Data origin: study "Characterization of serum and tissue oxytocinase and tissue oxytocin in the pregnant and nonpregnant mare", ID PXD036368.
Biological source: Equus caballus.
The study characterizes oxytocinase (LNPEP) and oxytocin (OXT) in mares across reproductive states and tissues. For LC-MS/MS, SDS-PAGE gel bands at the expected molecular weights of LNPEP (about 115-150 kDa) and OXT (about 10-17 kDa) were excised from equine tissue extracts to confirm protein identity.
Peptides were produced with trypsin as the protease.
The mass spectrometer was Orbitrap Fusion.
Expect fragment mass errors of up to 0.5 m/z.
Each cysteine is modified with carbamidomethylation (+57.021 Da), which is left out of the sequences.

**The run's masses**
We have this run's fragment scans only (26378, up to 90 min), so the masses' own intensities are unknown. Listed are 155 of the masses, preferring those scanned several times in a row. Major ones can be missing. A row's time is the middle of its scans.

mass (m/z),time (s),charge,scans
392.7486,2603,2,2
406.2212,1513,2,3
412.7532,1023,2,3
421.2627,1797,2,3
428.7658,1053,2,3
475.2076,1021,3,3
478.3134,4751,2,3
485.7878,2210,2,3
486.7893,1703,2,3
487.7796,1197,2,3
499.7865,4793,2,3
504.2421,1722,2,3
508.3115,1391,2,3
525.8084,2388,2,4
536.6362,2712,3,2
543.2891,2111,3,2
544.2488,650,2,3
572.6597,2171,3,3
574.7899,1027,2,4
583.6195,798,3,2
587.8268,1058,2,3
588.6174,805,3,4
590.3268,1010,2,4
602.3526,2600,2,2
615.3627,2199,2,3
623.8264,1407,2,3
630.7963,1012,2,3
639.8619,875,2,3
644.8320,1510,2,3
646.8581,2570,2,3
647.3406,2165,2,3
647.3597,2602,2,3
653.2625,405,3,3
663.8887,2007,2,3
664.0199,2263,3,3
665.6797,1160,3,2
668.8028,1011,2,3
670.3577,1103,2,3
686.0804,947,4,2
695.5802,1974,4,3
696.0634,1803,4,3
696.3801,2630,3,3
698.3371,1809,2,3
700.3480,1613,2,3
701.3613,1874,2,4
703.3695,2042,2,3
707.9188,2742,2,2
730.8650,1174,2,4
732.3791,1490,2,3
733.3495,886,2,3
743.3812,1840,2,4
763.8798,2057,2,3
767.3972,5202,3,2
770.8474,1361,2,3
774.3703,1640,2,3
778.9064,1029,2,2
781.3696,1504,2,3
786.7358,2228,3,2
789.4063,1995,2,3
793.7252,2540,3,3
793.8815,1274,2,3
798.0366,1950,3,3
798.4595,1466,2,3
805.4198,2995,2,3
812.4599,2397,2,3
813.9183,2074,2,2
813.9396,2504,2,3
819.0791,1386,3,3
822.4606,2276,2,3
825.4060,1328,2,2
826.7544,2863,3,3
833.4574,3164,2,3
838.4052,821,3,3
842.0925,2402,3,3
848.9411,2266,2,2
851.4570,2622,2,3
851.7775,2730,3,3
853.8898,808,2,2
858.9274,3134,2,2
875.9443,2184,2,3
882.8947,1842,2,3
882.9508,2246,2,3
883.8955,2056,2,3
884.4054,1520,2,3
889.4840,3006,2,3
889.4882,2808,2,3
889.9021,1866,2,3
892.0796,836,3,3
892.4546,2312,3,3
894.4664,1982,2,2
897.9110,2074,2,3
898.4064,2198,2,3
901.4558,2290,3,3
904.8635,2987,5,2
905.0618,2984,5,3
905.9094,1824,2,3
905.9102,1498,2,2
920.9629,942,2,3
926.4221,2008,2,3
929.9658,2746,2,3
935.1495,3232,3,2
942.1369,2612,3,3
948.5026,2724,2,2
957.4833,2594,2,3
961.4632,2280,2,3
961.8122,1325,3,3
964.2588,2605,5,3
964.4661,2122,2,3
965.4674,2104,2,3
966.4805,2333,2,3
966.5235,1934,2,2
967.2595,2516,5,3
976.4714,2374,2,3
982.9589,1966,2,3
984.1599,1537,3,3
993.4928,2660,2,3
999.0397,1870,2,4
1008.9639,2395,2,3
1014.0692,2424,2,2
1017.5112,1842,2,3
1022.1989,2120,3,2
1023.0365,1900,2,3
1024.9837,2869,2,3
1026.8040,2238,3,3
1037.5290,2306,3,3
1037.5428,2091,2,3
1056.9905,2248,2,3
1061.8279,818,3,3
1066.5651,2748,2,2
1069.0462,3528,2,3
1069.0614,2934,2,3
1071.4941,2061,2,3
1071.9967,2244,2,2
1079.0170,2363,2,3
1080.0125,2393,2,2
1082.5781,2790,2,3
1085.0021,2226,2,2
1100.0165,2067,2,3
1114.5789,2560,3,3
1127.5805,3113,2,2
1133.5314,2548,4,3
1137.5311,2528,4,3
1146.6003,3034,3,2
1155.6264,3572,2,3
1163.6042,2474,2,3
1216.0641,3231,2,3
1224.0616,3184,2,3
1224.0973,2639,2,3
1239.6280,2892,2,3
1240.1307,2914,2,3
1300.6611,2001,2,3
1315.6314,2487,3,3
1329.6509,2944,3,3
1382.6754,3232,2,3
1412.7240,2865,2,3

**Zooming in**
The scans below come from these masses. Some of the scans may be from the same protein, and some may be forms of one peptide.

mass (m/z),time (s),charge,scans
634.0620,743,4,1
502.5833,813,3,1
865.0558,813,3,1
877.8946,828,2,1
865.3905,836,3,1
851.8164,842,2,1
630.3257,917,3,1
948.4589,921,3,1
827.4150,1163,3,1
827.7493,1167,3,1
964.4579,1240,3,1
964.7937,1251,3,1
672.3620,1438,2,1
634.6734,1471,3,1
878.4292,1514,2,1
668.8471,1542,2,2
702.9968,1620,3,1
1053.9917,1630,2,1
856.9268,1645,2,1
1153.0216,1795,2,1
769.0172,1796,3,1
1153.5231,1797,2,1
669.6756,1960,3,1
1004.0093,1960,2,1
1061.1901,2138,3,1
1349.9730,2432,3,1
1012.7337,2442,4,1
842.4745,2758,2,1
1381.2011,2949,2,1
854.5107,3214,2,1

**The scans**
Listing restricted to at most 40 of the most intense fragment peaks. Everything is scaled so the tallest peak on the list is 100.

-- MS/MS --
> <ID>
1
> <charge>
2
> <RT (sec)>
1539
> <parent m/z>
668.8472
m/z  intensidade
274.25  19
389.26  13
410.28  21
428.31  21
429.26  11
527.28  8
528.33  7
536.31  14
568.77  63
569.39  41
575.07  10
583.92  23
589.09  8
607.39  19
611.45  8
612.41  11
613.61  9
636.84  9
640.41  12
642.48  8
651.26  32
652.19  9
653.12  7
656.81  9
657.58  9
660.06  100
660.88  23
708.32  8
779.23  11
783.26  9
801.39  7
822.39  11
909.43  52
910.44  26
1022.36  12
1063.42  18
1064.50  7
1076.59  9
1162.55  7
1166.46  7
Assignments: 274.25 [y2], 389.26 [y3], 536.31 [y4], 607.39 [y5], 708.32 [y6], 822.39 [y7], 909.43 [y8], 1166.46 [y11], 583.92 [y11++], 428.31 [b5], 801.39 [b9], 1063.42 [b11], 1162.55 [b12], 410.28 [b5-H2O], 611.45 [b7-H2O], 612.41 [b7-NH3], 660.06 [p-H2O++], 910.44 [y8 M+1], 1064.50 [b11 M+1]
ID: AVGSISNTAFDVR
P(correct): 99%

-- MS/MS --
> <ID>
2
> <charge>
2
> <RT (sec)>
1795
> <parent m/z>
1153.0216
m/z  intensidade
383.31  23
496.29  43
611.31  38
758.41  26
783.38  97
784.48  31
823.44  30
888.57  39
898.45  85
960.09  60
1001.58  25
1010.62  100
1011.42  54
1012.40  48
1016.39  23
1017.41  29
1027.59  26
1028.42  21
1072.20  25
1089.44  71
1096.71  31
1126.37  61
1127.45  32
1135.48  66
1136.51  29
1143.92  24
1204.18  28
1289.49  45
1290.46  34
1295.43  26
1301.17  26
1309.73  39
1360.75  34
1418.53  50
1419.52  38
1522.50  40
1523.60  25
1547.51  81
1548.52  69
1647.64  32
Assignments: 383.31 [y3], 496.29 [y4], 611.31 [y5], 783.38 [y7], 898.45 [y8], 1126.37 [y10], 1289.49 [y11], 1418.53 [y12], 1547.51 [y13], 960.09 [y17++], 1010.62 [y18++], 758.41 [b7], 1016.39 [b9], 1522.50 [b13], 1001.58 [y18-H2O++], 1143.92 [p-H2O++], 784.48 [y7 M+1], 1127.45 [y10 M+1], 1290.46 [y11 M+1], 1419.52 [y12 M+1], 1523.60 [b13 M+1], 1548.52 [y13 M+1]
ID: VWTSGQVEEYDLDGDDIHAR
P(correct): 99%

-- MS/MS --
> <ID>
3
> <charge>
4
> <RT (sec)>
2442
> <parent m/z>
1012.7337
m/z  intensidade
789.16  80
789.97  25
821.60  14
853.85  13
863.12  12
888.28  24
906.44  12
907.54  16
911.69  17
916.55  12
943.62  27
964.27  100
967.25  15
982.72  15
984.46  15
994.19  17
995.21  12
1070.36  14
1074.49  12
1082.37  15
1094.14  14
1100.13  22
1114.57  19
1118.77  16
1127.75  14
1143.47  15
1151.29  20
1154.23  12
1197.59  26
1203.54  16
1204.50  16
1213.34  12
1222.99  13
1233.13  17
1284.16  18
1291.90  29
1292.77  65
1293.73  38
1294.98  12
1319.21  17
Assignments: 821.60 [y7], 984.46 [y8], 1154.23 [y22++], 1233.13 [y24++], 1197.59 [y23++ or b24++]
ID: QLQQAVTGISNAAQATASDDASQHQGGGGELAYALNNFDK picked at isotope +1
P(correct): 60%

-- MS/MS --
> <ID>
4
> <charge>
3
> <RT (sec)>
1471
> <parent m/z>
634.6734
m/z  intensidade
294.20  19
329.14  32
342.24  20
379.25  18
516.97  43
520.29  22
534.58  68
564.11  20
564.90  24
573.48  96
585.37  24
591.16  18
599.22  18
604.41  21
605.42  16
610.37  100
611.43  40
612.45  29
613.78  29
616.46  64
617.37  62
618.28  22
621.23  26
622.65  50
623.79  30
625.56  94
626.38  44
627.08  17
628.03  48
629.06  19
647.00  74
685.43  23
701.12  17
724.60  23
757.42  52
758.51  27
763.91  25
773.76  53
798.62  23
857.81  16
Assignments: 610.37 [y6], 757.42 [y7], 379.25 [y7++], 773.76 [y14++], 516.97 [b10++], 573.48 [b11++], 647.00 [b12++], 611.43 [y6 M+1], 758.51 [y7 M+1]
ID: GTVVM(+15.99)KDGEVIFPAPTPK
P(correct): 60%

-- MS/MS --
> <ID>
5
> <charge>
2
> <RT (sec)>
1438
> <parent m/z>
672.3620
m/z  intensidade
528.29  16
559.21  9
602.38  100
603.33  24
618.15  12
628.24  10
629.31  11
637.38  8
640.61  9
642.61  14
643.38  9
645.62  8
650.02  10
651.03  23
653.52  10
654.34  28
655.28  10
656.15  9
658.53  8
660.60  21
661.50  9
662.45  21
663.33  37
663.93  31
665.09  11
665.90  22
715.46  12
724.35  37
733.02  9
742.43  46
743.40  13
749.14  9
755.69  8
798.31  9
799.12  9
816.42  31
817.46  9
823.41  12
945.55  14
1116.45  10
Assignments: 602.38 [y6], 715.46 [y7], 816.42 [y8], 945.55 [y9], 528.29 [b5], 629.31 [b6], 742.43 [b7], 724.35 [b7-H2O], 663.33 [p-H2O++], 603.33 [y6 M+1], 743.40 [b7 M+1], 817.46 [y8 M+1]
ID: VADLETIPTATGR
P(correct): 90%

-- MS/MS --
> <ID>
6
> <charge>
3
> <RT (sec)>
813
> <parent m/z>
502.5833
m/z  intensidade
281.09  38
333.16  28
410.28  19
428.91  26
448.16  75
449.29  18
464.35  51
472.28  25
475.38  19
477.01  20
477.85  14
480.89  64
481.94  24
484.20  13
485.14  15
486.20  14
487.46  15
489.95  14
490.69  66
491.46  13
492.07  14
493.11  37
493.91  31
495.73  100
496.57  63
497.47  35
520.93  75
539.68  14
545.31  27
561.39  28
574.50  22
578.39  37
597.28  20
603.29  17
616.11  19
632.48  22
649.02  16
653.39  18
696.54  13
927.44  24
Assignments: 333.16 [y3], 448.16 [y4], 561.39 [y5], 281.09 [y5++], 632.48 [y6], 539.68 [y10++], 653.39 [y12++], 616.11 [b12++], 410.28 [b4-H2O], 428.91 [b8-H2O++], 927.44 [b9-H2O], 464.35 [b9-H2O++], 520.93 [b10-H2O++], 578.39 [b11-H2O++], 449.29 [y4 M+1]
ID: EAARPGYEAIDGTR
P(correct): 99%

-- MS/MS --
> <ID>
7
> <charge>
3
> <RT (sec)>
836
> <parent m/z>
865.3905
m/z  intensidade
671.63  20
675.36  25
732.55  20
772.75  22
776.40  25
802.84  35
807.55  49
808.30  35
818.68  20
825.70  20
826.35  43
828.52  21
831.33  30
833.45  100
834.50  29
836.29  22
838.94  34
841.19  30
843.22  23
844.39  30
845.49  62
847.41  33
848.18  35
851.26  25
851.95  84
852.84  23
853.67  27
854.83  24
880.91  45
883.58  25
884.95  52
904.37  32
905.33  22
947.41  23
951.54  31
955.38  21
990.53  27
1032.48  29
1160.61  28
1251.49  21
Assignments: 675.36 [y6], 776.40 [y7], 833.45 [y8], 904.37 [y9], 1032.48 [y10], 1251.49 [b11], 845.49 [b16++], 880.91 [b17++], 1160.61 [b23++], 834.50 [y8 M+1], 905.33 [y9 M+1]
ID: GLKEQCTGGCCPAAAQAGTGQTDVR picked at isotope +1
P(correct): 90%

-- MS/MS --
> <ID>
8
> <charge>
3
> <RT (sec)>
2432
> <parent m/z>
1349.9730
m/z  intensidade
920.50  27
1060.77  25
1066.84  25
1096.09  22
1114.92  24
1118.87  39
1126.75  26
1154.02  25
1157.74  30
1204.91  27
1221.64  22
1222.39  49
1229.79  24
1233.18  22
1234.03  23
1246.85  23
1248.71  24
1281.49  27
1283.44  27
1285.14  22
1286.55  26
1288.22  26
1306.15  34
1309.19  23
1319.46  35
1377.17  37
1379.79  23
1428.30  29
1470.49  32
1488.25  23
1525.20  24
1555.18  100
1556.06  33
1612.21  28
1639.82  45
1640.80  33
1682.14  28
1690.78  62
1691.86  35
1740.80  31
Assignments: 1154.02 [y22++], 1233.18 [y24++], 1283.44 [y25++], 1319.46 [y26++], 1555.18 [y31++], 1639.82 [y33++], 1740.80 [b18]
ID: QLQQAVTGISNAAQATASDDASQHQGGGGELAYALNNFDK picked at isotope +1
P(correct): 25%
Other candidates: QLQQAVTGISN(+0.98)AAQATASDDASQHQGGGGELAYALNNFDK (15%); QLQQAVTGISNAAQ(+0.98)ATASDDASQHQGGGGELAYALNNFDK (10%); QLQQAVTGISNAAQATASDDASQHQGGGGELAYALN(+0.98)NFDK (5%)

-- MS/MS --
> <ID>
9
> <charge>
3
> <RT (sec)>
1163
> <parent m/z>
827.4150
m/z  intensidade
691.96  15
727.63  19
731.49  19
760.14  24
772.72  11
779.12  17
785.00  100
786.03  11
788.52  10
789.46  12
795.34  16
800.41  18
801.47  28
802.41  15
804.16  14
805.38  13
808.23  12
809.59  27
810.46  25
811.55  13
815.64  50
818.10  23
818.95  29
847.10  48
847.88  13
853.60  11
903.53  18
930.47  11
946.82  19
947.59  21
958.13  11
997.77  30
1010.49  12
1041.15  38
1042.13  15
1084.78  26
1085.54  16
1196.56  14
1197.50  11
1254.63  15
Assignments: 801.47 [y6], 731.49 [y13++], 760.14 [y14++], 847.10 [y16++], 903.53 [y17++], 997.77 [y19++], 1084.78 [y21++], 785.00 [y23+++], 788.52 [b9], 1041.15 [y20++ or b22++], 802.41 [y6 M+1]
ID: AGPSSSTSISSGPGPRPGVQCIPQR
P(correct): 90%

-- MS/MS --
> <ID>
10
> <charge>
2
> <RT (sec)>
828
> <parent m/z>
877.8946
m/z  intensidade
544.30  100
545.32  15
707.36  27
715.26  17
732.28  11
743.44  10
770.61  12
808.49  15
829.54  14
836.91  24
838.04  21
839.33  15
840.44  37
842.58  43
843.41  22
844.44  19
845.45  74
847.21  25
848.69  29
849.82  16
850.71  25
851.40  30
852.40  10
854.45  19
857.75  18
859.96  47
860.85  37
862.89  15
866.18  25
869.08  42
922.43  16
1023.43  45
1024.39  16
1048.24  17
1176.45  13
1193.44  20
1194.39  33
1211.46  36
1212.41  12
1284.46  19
Assignments: 544.30 [y6], 707.36 [y7], 808.49 [y8], 922.43 [y9], 1023.43 [y10], 770.61 [y15++], 732.28 [b7], 1211.46 [b11], 715.26 [b7-NH3], 1193.44 [b11-H2O], 869.08 [p-H2O++], 545.32 [y6 M+1], 1024.39 [y10 M+1], 1212.41 [b11 M+1]
ID: TNTSDNVTNTYPGDAGK
P(correct): 90%

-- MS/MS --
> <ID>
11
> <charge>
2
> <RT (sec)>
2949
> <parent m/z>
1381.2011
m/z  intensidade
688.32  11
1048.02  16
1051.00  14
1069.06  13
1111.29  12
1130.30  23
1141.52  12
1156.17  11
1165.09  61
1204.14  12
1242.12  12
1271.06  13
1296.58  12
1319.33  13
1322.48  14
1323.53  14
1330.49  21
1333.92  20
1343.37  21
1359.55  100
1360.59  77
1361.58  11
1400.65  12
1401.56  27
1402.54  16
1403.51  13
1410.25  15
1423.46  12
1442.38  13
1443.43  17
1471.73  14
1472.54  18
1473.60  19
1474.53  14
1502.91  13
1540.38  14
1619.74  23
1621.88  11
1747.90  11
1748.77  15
Assignments: 688.32 [y6], 1359.55 [y13], 1472.54 [y14], 1619.74 [y15], 1747.90 [y16], 1296.58 [y24++], 1141.52 [b11], 1401.56 [b13], 1360.59 [y13 M+1], 1402.54 [b13 M+1], 1473.60 [y14 M+1], 1748.77 [y16 M+1]
ID: APGPVDAYEIQFIPTTEGVSPPFTAR picked at isotope +1
P(correct): 60%

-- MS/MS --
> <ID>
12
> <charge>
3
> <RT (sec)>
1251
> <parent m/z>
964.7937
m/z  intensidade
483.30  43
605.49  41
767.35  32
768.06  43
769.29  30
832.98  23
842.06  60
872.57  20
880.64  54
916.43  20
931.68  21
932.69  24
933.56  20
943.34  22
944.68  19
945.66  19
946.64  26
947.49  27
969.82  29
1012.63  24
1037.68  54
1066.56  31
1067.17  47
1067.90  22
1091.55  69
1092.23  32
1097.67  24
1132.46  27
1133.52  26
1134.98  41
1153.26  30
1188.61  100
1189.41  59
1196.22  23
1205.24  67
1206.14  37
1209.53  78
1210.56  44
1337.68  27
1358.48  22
Assignments: 483.30 [y5], 1209.53 [y12], 605.49 [y12++], 1337.68 [y14], 767.35 [y16++], 880.64 [y18++], 1153.26 [y23++], 1132.46 [b10], 1358.48 [b12], 842.06 [b16++], 1012.63 [b19++], 1097.67 [b21++], 1205.24 [b23++], 832.98 [b16-H2O++], 1196.22 [b23-H2O++], 1210.56 [y12 M+1]
ID: EKAEEPM(+15.99)ATEPEPVGAPEDVASQPPAAK picked at isotope +1
P(correct): 75%
Other candidates: EKAEEP(+15.99)MATEPEPVGAPEDVASQPPAAK picked at isotope +1 (10%)
These differ only in where the modification sits.

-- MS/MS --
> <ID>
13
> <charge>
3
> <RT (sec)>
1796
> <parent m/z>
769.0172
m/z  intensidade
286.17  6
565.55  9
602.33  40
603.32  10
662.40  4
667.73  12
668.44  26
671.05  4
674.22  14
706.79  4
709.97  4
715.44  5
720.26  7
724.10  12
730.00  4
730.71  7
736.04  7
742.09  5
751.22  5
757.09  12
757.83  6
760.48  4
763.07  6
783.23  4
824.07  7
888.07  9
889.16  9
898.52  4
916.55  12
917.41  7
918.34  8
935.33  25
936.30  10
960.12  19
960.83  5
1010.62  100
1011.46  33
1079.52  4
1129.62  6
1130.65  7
Same neutral mass as scan 2, in a different charge state and at about the same time. The peaks in common include scan 2's y7, y8, y17++ and y18++.
Assignments: 783.23 [y7], 898.52 [y8], 709.97 [y12++], 824.07 [y14++], 888.07 [y15++], 916.55 [y16++], 960.12 [y17++], 1010.62 [y18++], 674.22 [y18+++], 286.17 [b2], 763.07 [p-H2O+++]
ID: VWTSGQVEEYDLDGDDIHAR
P(correct): 90%

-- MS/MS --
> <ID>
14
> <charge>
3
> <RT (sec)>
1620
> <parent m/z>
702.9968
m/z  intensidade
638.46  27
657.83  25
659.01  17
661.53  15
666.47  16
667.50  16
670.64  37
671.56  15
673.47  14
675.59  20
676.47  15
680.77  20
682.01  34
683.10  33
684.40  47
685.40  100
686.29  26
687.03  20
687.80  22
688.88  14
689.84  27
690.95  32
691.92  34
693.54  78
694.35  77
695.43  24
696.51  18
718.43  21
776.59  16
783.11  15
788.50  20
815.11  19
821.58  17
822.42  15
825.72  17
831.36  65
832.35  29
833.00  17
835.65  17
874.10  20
Assignments: 718.43 [y6], 831.36 [y15++], 638.46 [b13++]
ID: GAM(+15.99)AVIDGNVM(+15.99)AINPSEETR
P(correct): 60%

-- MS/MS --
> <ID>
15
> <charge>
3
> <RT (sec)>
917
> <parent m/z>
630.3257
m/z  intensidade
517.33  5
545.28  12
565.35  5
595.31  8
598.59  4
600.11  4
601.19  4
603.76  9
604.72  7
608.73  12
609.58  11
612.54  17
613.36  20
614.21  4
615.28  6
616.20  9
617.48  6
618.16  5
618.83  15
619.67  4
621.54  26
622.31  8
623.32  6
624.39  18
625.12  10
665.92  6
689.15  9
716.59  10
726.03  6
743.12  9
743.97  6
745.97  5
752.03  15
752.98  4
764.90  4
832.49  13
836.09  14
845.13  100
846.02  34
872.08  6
Assignments: 545.28 [y10++], 665.92 [y12++], 716.59 [y13++], 752.03 [y14++], 845.13 [y16++], 872.08 [b17++], 624.39 [p-H2O+++]
ID: SIGEATLKAEQSQQEAAK
P(correct): 90%

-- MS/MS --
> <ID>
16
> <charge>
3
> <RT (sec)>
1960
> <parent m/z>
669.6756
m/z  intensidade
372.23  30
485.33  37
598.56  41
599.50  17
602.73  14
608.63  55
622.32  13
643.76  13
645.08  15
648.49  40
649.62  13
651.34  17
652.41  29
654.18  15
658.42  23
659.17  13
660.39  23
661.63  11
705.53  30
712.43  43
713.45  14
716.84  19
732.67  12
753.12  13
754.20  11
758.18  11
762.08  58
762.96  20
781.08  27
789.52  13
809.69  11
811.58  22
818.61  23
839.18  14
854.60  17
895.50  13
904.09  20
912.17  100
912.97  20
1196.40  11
Assignments: 372.23 [y4], 485.33 [y5], 598.56 [y6], 712.43 [y7], 811.58 [y8], 716.84 [y13++], 781.08 [y14++], 854.60 [y15++], 912.17 [y16++], 608.63 [y16+++], 1196.40 [b10], 648.49 [b11++], 705.53 [b12++], 762.08 [b13++], 818.61 [b14++], 895.50 [b16++], 753.12 [b13-H2O++], 599.50 [y6 M+1], 713.45 [y7 M+1]
ID: ALDM(+15.99)EDFKTEVNILPGAK
P(correct): 99%

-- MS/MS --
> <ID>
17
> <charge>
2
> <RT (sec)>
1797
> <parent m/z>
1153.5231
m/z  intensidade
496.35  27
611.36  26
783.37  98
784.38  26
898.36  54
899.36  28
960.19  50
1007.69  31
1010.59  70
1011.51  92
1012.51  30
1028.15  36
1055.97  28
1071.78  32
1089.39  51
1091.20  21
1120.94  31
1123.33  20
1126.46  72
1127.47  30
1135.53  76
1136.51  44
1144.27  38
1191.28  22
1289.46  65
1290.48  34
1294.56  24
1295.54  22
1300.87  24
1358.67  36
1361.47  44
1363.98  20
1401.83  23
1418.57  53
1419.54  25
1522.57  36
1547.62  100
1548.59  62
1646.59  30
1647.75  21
Assignments: 496.35 [y4], 611.36 [y5], 783.37 [y7], 898.36 [y8], 1011.51 [y9], 1126.46 [y10], 1289.46 [y11], 1418.57 [y12], 1547.62 [y13], 1646.59 [y14], 960.19 [y17++], 1010.59 [y18++], 1294.56 [b11], 1522.57 [b13], 1144.27 [p-H2O++], 784.38 [y7 M+1], 899.36 [y8 M+1], 1012.51 [y9 M+1], 1127.47 [y10 M+1], 1290.48 [y11 M+1], 1295.54 [b11 M+1], 1419.54 [y12 M+1], 1548.59 [y13 M+1], 1647.75 [y14 M+1]
ID: VWTSGQVEEYDLDGDDIHAR picked at isotope +1
P(correct): 99%

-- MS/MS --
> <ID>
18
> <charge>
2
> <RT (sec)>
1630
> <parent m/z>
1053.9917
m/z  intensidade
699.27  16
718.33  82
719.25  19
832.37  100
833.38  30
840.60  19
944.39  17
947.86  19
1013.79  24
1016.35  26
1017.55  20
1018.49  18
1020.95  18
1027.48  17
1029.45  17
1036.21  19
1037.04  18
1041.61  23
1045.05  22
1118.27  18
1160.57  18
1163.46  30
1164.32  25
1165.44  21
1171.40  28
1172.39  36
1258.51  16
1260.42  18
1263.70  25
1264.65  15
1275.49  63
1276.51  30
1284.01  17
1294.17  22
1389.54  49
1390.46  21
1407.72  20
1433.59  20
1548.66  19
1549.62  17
Assignments: 718.33 [y6], 832.37 [y7], 1016.35 [y9], 1163.46 [y10], 1433.59 [y13], 1548.66 [y14], 944.39 [b10], 1275.49 [b13], 1389.54 [b14], 1258.51 [b13-NH3], 1045.05 [p-H2O++], 719.25 [y6 M+1], 833.38 [y7 M+1], 1164.32 [y10 M+1], 1276.51 [b13 M+1], 1390.46 [b14 M+1], 1549.62 [y14 M+1]
ID: GAM(+15.99)AVIDGNVM(+15.99)AINPSEETR
P(correct): 90%

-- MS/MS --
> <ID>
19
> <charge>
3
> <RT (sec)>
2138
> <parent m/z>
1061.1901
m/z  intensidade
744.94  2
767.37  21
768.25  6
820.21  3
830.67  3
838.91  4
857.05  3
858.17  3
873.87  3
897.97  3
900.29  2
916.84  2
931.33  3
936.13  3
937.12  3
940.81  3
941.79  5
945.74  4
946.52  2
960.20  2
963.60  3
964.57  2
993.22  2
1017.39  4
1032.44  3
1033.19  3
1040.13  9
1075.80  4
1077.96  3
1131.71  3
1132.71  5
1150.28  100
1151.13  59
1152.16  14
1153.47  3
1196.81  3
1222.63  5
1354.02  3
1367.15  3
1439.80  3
Assignments: 1032.44 [y9], 838.91 [y15++], 1075.80 [b19++], 1196.81 [b21++], 1439.80 [b26++]
ID: TILQM(+15.99)SLDHHIVTPLTSM(+15.99)VIENEAGDER
P(correct): 90%

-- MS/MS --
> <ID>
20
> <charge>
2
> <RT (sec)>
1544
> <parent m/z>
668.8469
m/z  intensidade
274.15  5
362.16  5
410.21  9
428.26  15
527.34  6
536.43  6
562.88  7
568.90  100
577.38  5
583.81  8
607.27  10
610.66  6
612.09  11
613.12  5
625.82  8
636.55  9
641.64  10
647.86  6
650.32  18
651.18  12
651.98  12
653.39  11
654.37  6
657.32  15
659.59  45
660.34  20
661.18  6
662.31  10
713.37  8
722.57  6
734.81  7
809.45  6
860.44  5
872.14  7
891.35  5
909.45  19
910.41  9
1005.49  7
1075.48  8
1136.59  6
The same precursor as scan 1 and at about the same time. Recurring here: scan 1's b5, y2, y4, y5, y8 and y11++.
Assignments: 274.15 [y2], 536.43 [y4], 607.27 [y5], 909.45 [y8], 583.81 [y11++], 428.26 [b5], 891.35 [y8-H2O], 1005.49 [y9-NH3], 410.21 [b5-H2O], 713.37 [b8-NH3], 659.59 [p-H2O++], 910.41 [y8 M+1]
ID: AVGSISNTAFDVR
P(correct): 90%

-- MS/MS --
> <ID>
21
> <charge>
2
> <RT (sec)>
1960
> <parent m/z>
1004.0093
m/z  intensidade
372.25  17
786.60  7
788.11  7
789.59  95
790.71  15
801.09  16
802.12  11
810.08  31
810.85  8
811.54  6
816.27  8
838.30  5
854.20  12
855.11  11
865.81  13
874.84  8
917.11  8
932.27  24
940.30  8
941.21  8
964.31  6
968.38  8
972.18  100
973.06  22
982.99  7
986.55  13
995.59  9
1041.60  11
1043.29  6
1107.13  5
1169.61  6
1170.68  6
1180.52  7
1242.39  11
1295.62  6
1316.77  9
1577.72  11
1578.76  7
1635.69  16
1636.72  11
Assignments: 372.25 [y4], 811.54 [y8], 1041.60 [y10], 1169.61 [y11], 1316.77 [y12], 968.38 [y17++], 838.30 [b7], 1295.62 [b11], 1635.69 [b14], 1636.72 [b14 M+1]
ID: ALDM(+15.99)EDFKTEVNILPGAK
P(correct): 99%

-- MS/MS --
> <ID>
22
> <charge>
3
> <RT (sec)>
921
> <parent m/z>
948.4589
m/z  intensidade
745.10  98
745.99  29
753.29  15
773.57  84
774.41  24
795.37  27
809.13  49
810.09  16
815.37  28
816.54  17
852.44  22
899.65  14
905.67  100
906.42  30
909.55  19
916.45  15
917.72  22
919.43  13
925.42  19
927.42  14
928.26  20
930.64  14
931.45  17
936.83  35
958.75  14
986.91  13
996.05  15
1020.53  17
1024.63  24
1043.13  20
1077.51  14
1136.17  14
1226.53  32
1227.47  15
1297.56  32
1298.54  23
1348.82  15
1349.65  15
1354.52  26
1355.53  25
Assignments: 1226.53 [y10], 1297.56 [y11], 1354.52 [y12], 745.10 [b14++], 773.57 [b15++], 809.13 [b16++], 909.55 [b18++], 1227.47 [y10 M+1], 1298.54 [y11 M+1], 1355.53 [y12 M+1]
ID: DWPPPTGMTPQPSPGAVTLRNESDHR
P(correct): 30%

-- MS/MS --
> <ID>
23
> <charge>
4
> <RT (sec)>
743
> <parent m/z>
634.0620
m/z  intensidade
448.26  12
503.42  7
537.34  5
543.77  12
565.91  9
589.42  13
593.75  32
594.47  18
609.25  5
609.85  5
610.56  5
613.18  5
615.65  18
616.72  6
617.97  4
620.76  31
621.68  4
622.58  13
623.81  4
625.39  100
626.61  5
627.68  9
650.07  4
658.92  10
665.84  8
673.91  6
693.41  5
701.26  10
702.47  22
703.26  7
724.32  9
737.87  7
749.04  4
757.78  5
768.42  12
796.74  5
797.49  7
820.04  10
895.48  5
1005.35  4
Assignments: 503.42 [y4], 543.77 [y10++], 594.47 [y11++], 658.92 [y12++], 702.47 [y13++], 737.87 [y14++], 701.26 [y21+++], 565.91 [b14++], 673.91 [b16++], 768.42 [b10-H2O or y24+++]
ID: GSSGGSGAKPSDAASETARPATSTLNR
P(correct): 90%

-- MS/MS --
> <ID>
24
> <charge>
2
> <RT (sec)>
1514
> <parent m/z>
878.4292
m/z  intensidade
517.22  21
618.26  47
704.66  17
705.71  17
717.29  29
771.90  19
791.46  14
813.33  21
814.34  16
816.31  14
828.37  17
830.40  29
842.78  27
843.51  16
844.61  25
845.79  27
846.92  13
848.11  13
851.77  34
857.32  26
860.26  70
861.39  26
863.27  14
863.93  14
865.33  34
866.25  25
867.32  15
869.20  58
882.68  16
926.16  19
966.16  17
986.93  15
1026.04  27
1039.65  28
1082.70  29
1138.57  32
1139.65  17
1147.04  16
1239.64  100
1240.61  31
Assignments: 618.26 [y6], 717.29 [y7], 830.40 [y8], 1239.64 [y12], 517.22 [b5], 813.33 [b8], 1138.57 [b11], 869.20 [p-H2O++], 1139.65 [b11 M+1], 1240.61 [y12 M+1]
ID: DTDGQPQALLVGGDQNK
P(correct): 90%

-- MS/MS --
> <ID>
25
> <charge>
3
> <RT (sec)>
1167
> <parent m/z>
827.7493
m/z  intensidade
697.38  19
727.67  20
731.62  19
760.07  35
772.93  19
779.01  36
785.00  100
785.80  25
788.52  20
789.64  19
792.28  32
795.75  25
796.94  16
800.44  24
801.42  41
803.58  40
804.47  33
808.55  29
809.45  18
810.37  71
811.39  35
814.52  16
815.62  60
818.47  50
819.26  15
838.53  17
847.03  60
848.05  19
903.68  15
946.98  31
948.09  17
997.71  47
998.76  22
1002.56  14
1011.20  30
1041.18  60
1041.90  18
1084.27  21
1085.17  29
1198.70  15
Assignments: 801.42 [y6], 731.62 [y13++], 760.07 [y14++], 803.58 [y15++], 847.03 [y16++], 903.68 [y17++], 946.98 [y18++], 997.71 [y19++], 785.00 [y23+++], 788.52 [b9], 1041.18 [y20++ or b22++]
ID: AGPSSSTSISSGPGPRPGVQCIPQR picked at isotope +1
P(correct): 90%

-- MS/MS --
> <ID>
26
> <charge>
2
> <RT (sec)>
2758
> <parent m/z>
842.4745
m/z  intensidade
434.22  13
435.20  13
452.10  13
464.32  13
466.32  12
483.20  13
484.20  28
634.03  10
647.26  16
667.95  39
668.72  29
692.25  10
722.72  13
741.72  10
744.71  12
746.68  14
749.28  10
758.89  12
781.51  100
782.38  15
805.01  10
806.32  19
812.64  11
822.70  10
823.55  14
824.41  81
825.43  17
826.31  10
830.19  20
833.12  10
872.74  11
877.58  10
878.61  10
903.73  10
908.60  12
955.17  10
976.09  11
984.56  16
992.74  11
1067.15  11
Assignments: no ion series assigned
ID: not identified

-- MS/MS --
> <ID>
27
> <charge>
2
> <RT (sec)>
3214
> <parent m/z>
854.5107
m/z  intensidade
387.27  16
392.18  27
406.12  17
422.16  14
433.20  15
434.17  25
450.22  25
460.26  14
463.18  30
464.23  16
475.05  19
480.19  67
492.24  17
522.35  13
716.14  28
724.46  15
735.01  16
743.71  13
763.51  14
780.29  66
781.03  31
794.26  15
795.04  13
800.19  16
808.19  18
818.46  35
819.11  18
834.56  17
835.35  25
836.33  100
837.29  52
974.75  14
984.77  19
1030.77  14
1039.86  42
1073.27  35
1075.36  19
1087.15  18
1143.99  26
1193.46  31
Assignments: no ion series assigned
ID: no confident match

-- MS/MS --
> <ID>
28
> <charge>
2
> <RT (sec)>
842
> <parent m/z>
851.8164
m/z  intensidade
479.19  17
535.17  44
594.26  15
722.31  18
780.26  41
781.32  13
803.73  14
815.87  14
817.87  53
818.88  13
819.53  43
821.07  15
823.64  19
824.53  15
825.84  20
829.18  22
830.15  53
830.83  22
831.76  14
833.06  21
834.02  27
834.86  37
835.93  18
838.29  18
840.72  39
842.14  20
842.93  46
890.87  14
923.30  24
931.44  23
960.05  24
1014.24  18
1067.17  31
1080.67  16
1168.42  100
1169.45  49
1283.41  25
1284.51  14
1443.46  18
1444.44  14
Assignments: 479.19 [y4], 594.26 [y5], 780.26 [y7], 1014.24 [y9], 1168.42 [y11], 1283.41 [y12], 1443.46 [y13], 722.31 [y13++], 535.17 [b4], 923.30 [b8], 842.93 [p-H2O++], 781.32 [y7 M+1], 1169.45 [y11 M+1], 1284.51 [y12 M+1], 1444.44 [y13 M+1]
ID: CVCDPGYAGEDCGSR
P(correct): 99%

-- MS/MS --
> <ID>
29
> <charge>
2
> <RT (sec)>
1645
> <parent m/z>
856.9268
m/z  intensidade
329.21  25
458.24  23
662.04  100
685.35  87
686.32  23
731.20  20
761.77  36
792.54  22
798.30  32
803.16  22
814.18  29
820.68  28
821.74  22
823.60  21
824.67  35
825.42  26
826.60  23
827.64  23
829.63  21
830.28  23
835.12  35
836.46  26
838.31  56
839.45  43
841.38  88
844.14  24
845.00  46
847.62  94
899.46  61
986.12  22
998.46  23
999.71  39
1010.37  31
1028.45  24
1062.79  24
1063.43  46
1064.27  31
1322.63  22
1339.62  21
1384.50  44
Assignments: 329.21 [y3], 458.24 [y4], 685.35 [y7], 798.30 [y8], 899.46 [y9], 998.46 [y10], 814.18 [b8], 1028.45 [b10], 1384.50 [b14], 1010.37 [b10-H2O], 847.62 [p-H2O++], 686.32 [y7 M+1]
ID: VGGEENEVTIGGLEPGR
P(correct): 90%

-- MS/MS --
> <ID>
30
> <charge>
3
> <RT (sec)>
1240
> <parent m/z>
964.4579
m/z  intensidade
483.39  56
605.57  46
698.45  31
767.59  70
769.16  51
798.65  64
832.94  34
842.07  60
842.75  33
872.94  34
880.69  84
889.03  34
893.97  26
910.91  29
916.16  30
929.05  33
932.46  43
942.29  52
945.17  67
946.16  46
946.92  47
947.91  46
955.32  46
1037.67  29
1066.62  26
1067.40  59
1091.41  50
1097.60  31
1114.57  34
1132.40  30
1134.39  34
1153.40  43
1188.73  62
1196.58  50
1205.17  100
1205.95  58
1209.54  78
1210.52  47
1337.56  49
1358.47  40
Assignments: 1209.54 [y12], 767.59 [y16++], 880.69 [y18++], 945.17 [y19++], 1153.40 [y23++], 1132.40 [b10], 1358.47 [b12], 842.07 [b16++], 955.32 [b18++], 1097.60 [b21++], 1205.17 [b23++], 1337.56 [y14 or b26++], 1210.52 [y12 M+1]
ID: EKAEEPM(+15.99)ATEPEPVGAPEDVASQPPAAK
P(correct): 90%

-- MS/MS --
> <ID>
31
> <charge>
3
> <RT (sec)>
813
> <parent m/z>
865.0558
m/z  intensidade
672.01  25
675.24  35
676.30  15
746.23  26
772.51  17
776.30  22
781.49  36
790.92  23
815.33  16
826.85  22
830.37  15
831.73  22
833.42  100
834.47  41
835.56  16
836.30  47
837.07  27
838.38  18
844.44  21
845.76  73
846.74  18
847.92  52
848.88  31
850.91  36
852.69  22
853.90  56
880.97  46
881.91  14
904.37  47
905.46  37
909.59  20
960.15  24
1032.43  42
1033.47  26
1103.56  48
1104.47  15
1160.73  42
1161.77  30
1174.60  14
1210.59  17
Assignments: 675.24 [y6], 776.30 [y7], 833.42 [y8], 904.37 [y9], 1032.43 [y10], 1103.56 [y11], 1174.60 [y12], 672.01 [y14++], 831.73 [y16++], 746.23 [b14++], 781.49 [b15++], 845.76 [b16++], 880.97 [b17++], 909.59 [b18++], 960.15 [b19++], 1160.73 [b23++], 815.33 [y8-H2O], 676.30 [y6 M+1], 834.47 [y8 M+1], 1033.47 [y10 M+1], 1104.47 [y11 M+1]
ID: GLKEQCTGGCCPAAAQAGTGQTDVR
P(correct): 90%

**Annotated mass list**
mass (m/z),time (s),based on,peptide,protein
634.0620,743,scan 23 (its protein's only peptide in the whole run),GSSGGSGAKPSDAASETARPATSTLNR,EIF4G1 (rests on one peptide)
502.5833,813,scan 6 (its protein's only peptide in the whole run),EAARPGYEAIDGTR,GBF1 (rests on one peptide)
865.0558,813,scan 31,GLKEQCTGGCCPAAAQAGTGQTDVR,TNXB
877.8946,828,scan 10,TNTSDNVTNTYPGDAGK,RAB3GAP1
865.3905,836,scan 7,GLKEQCTGGCCPAAAQAGTGQTDVR picked at isotope +1,TNXB
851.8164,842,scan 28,CVCDPGYAGEDCGSR,TNXB
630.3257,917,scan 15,SIGEATLKAEQSQQEAAK,CLIP1
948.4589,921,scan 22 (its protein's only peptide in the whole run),DWPPPTGMTPQPSPGAVTLRNESDHR (only a guess),"ABCG1, if the peptide is right (rests on one peptide)"
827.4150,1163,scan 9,AGPSSSTSISSGPGPRPGVQCIPQR,HUWE1
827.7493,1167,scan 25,AGPSSSTSISSGPGPRPGVQCIPQR picked at isotope +1,HUWE1
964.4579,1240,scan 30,EKAEEPM(+15.99)ATEPEPVGAPEDVASQPPAAK,CLUH
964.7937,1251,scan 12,EKAEEPM(+15.99)ATEPEPVGAPEDVASQPPAAK picked at isotope +1 (site uncertain),CLUH
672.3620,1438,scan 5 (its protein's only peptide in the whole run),VADLETIPTATGR,TM7SF2 (rests on one peptide)
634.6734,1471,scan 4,GTVVM(+15.99)KDGEVIFPAPTPK (uncertain),"NNT, if the peptide is right"
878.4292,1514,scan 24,DTDGQPQALLVGGDQNK,TNXB
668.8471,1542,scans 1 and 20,AVGSISNTAFDVR,CLUH
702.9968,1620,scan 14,GAM(+15.99)AVIDGNVM(+15.99)AINPSEETR (uncertain),"CLUH, if the peptide is right"
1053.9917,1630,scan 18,GAM(+15.99)AVIDGNVM(+15.99)AINPSEETR,CLUH
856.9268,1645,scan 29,VGGEENEVTIGGLEPGR,TNXB
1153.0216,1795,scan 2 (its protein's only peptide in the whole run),VWTSGQVEEYDLDGDDIHAR,AQP1 (rests on one peptide)
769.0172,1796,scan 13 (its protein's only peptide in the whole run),VWTSGQVEEYDLDGDDIHAR,AQP1 (rests on one peptide)
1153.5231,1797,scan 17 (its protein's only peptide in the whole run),VWTSGQVEEYDLDGDDIHAR picked at isotope +1,AQP1 (rests on one peptide)
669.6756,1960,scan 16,ALDM(+15.99)EDFKTEVNILPGAK,ITIH2
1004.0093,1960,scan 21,ALDM(+15.99)EDFKTEVNILPGAK,ITIH2
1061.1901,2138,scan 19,TILQM(+15.99)SLDHHIVTPLTSM(+15.99)VIENEAGDER,ITIH2
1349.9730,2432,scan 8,QLQQAVTGISNAAQATASDDASQHQGGGGELAYALNNFDK picked at isotope +1 (only a guess),"CTNNA1, if the peptide is right"
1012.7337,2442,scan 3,QLQQAVTGISNAAQATASDDASQHQGGGGELAYALNNFDK picked at isotope +1 (uncertain),"CTNNA1, if the peptide is right"
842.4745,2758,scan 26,unknown,-
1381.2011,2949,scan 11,APGPVDAYEIQFIPTTEGVSPPFTAR picked at isotope +1 (uncertain),"TNXB, if the peptide is right"
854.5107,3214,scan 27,unknown,-

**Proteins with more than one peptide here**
- Scans 1, 12, 18, 20 and 30: 3 peptides of Clustered mitochondria protein homolog (CLUH, A0A9L0RF78). These scans cover residues 590-609, 899-911 and 1469-1496 of its 1505 residues. Scan 14 may belong here too.
- Scans 7, 24, 28, 29 and 31: 4 peptides of Tenascin XB (TNXB, A0A9L0RCA7). These scans cover residues 116-140, 326-340, 1680-1696 and 3822-3838 of its 4474 residues. Scan 11 may belong here too.
- Scans 16, 19 and 21: 2 peptides of Inter-alpha-trypsin inhibitor heavy chain 2 (ITIH2, F7DAF6). These scans cover residues 159-176 and 611-638 of its 946 residues.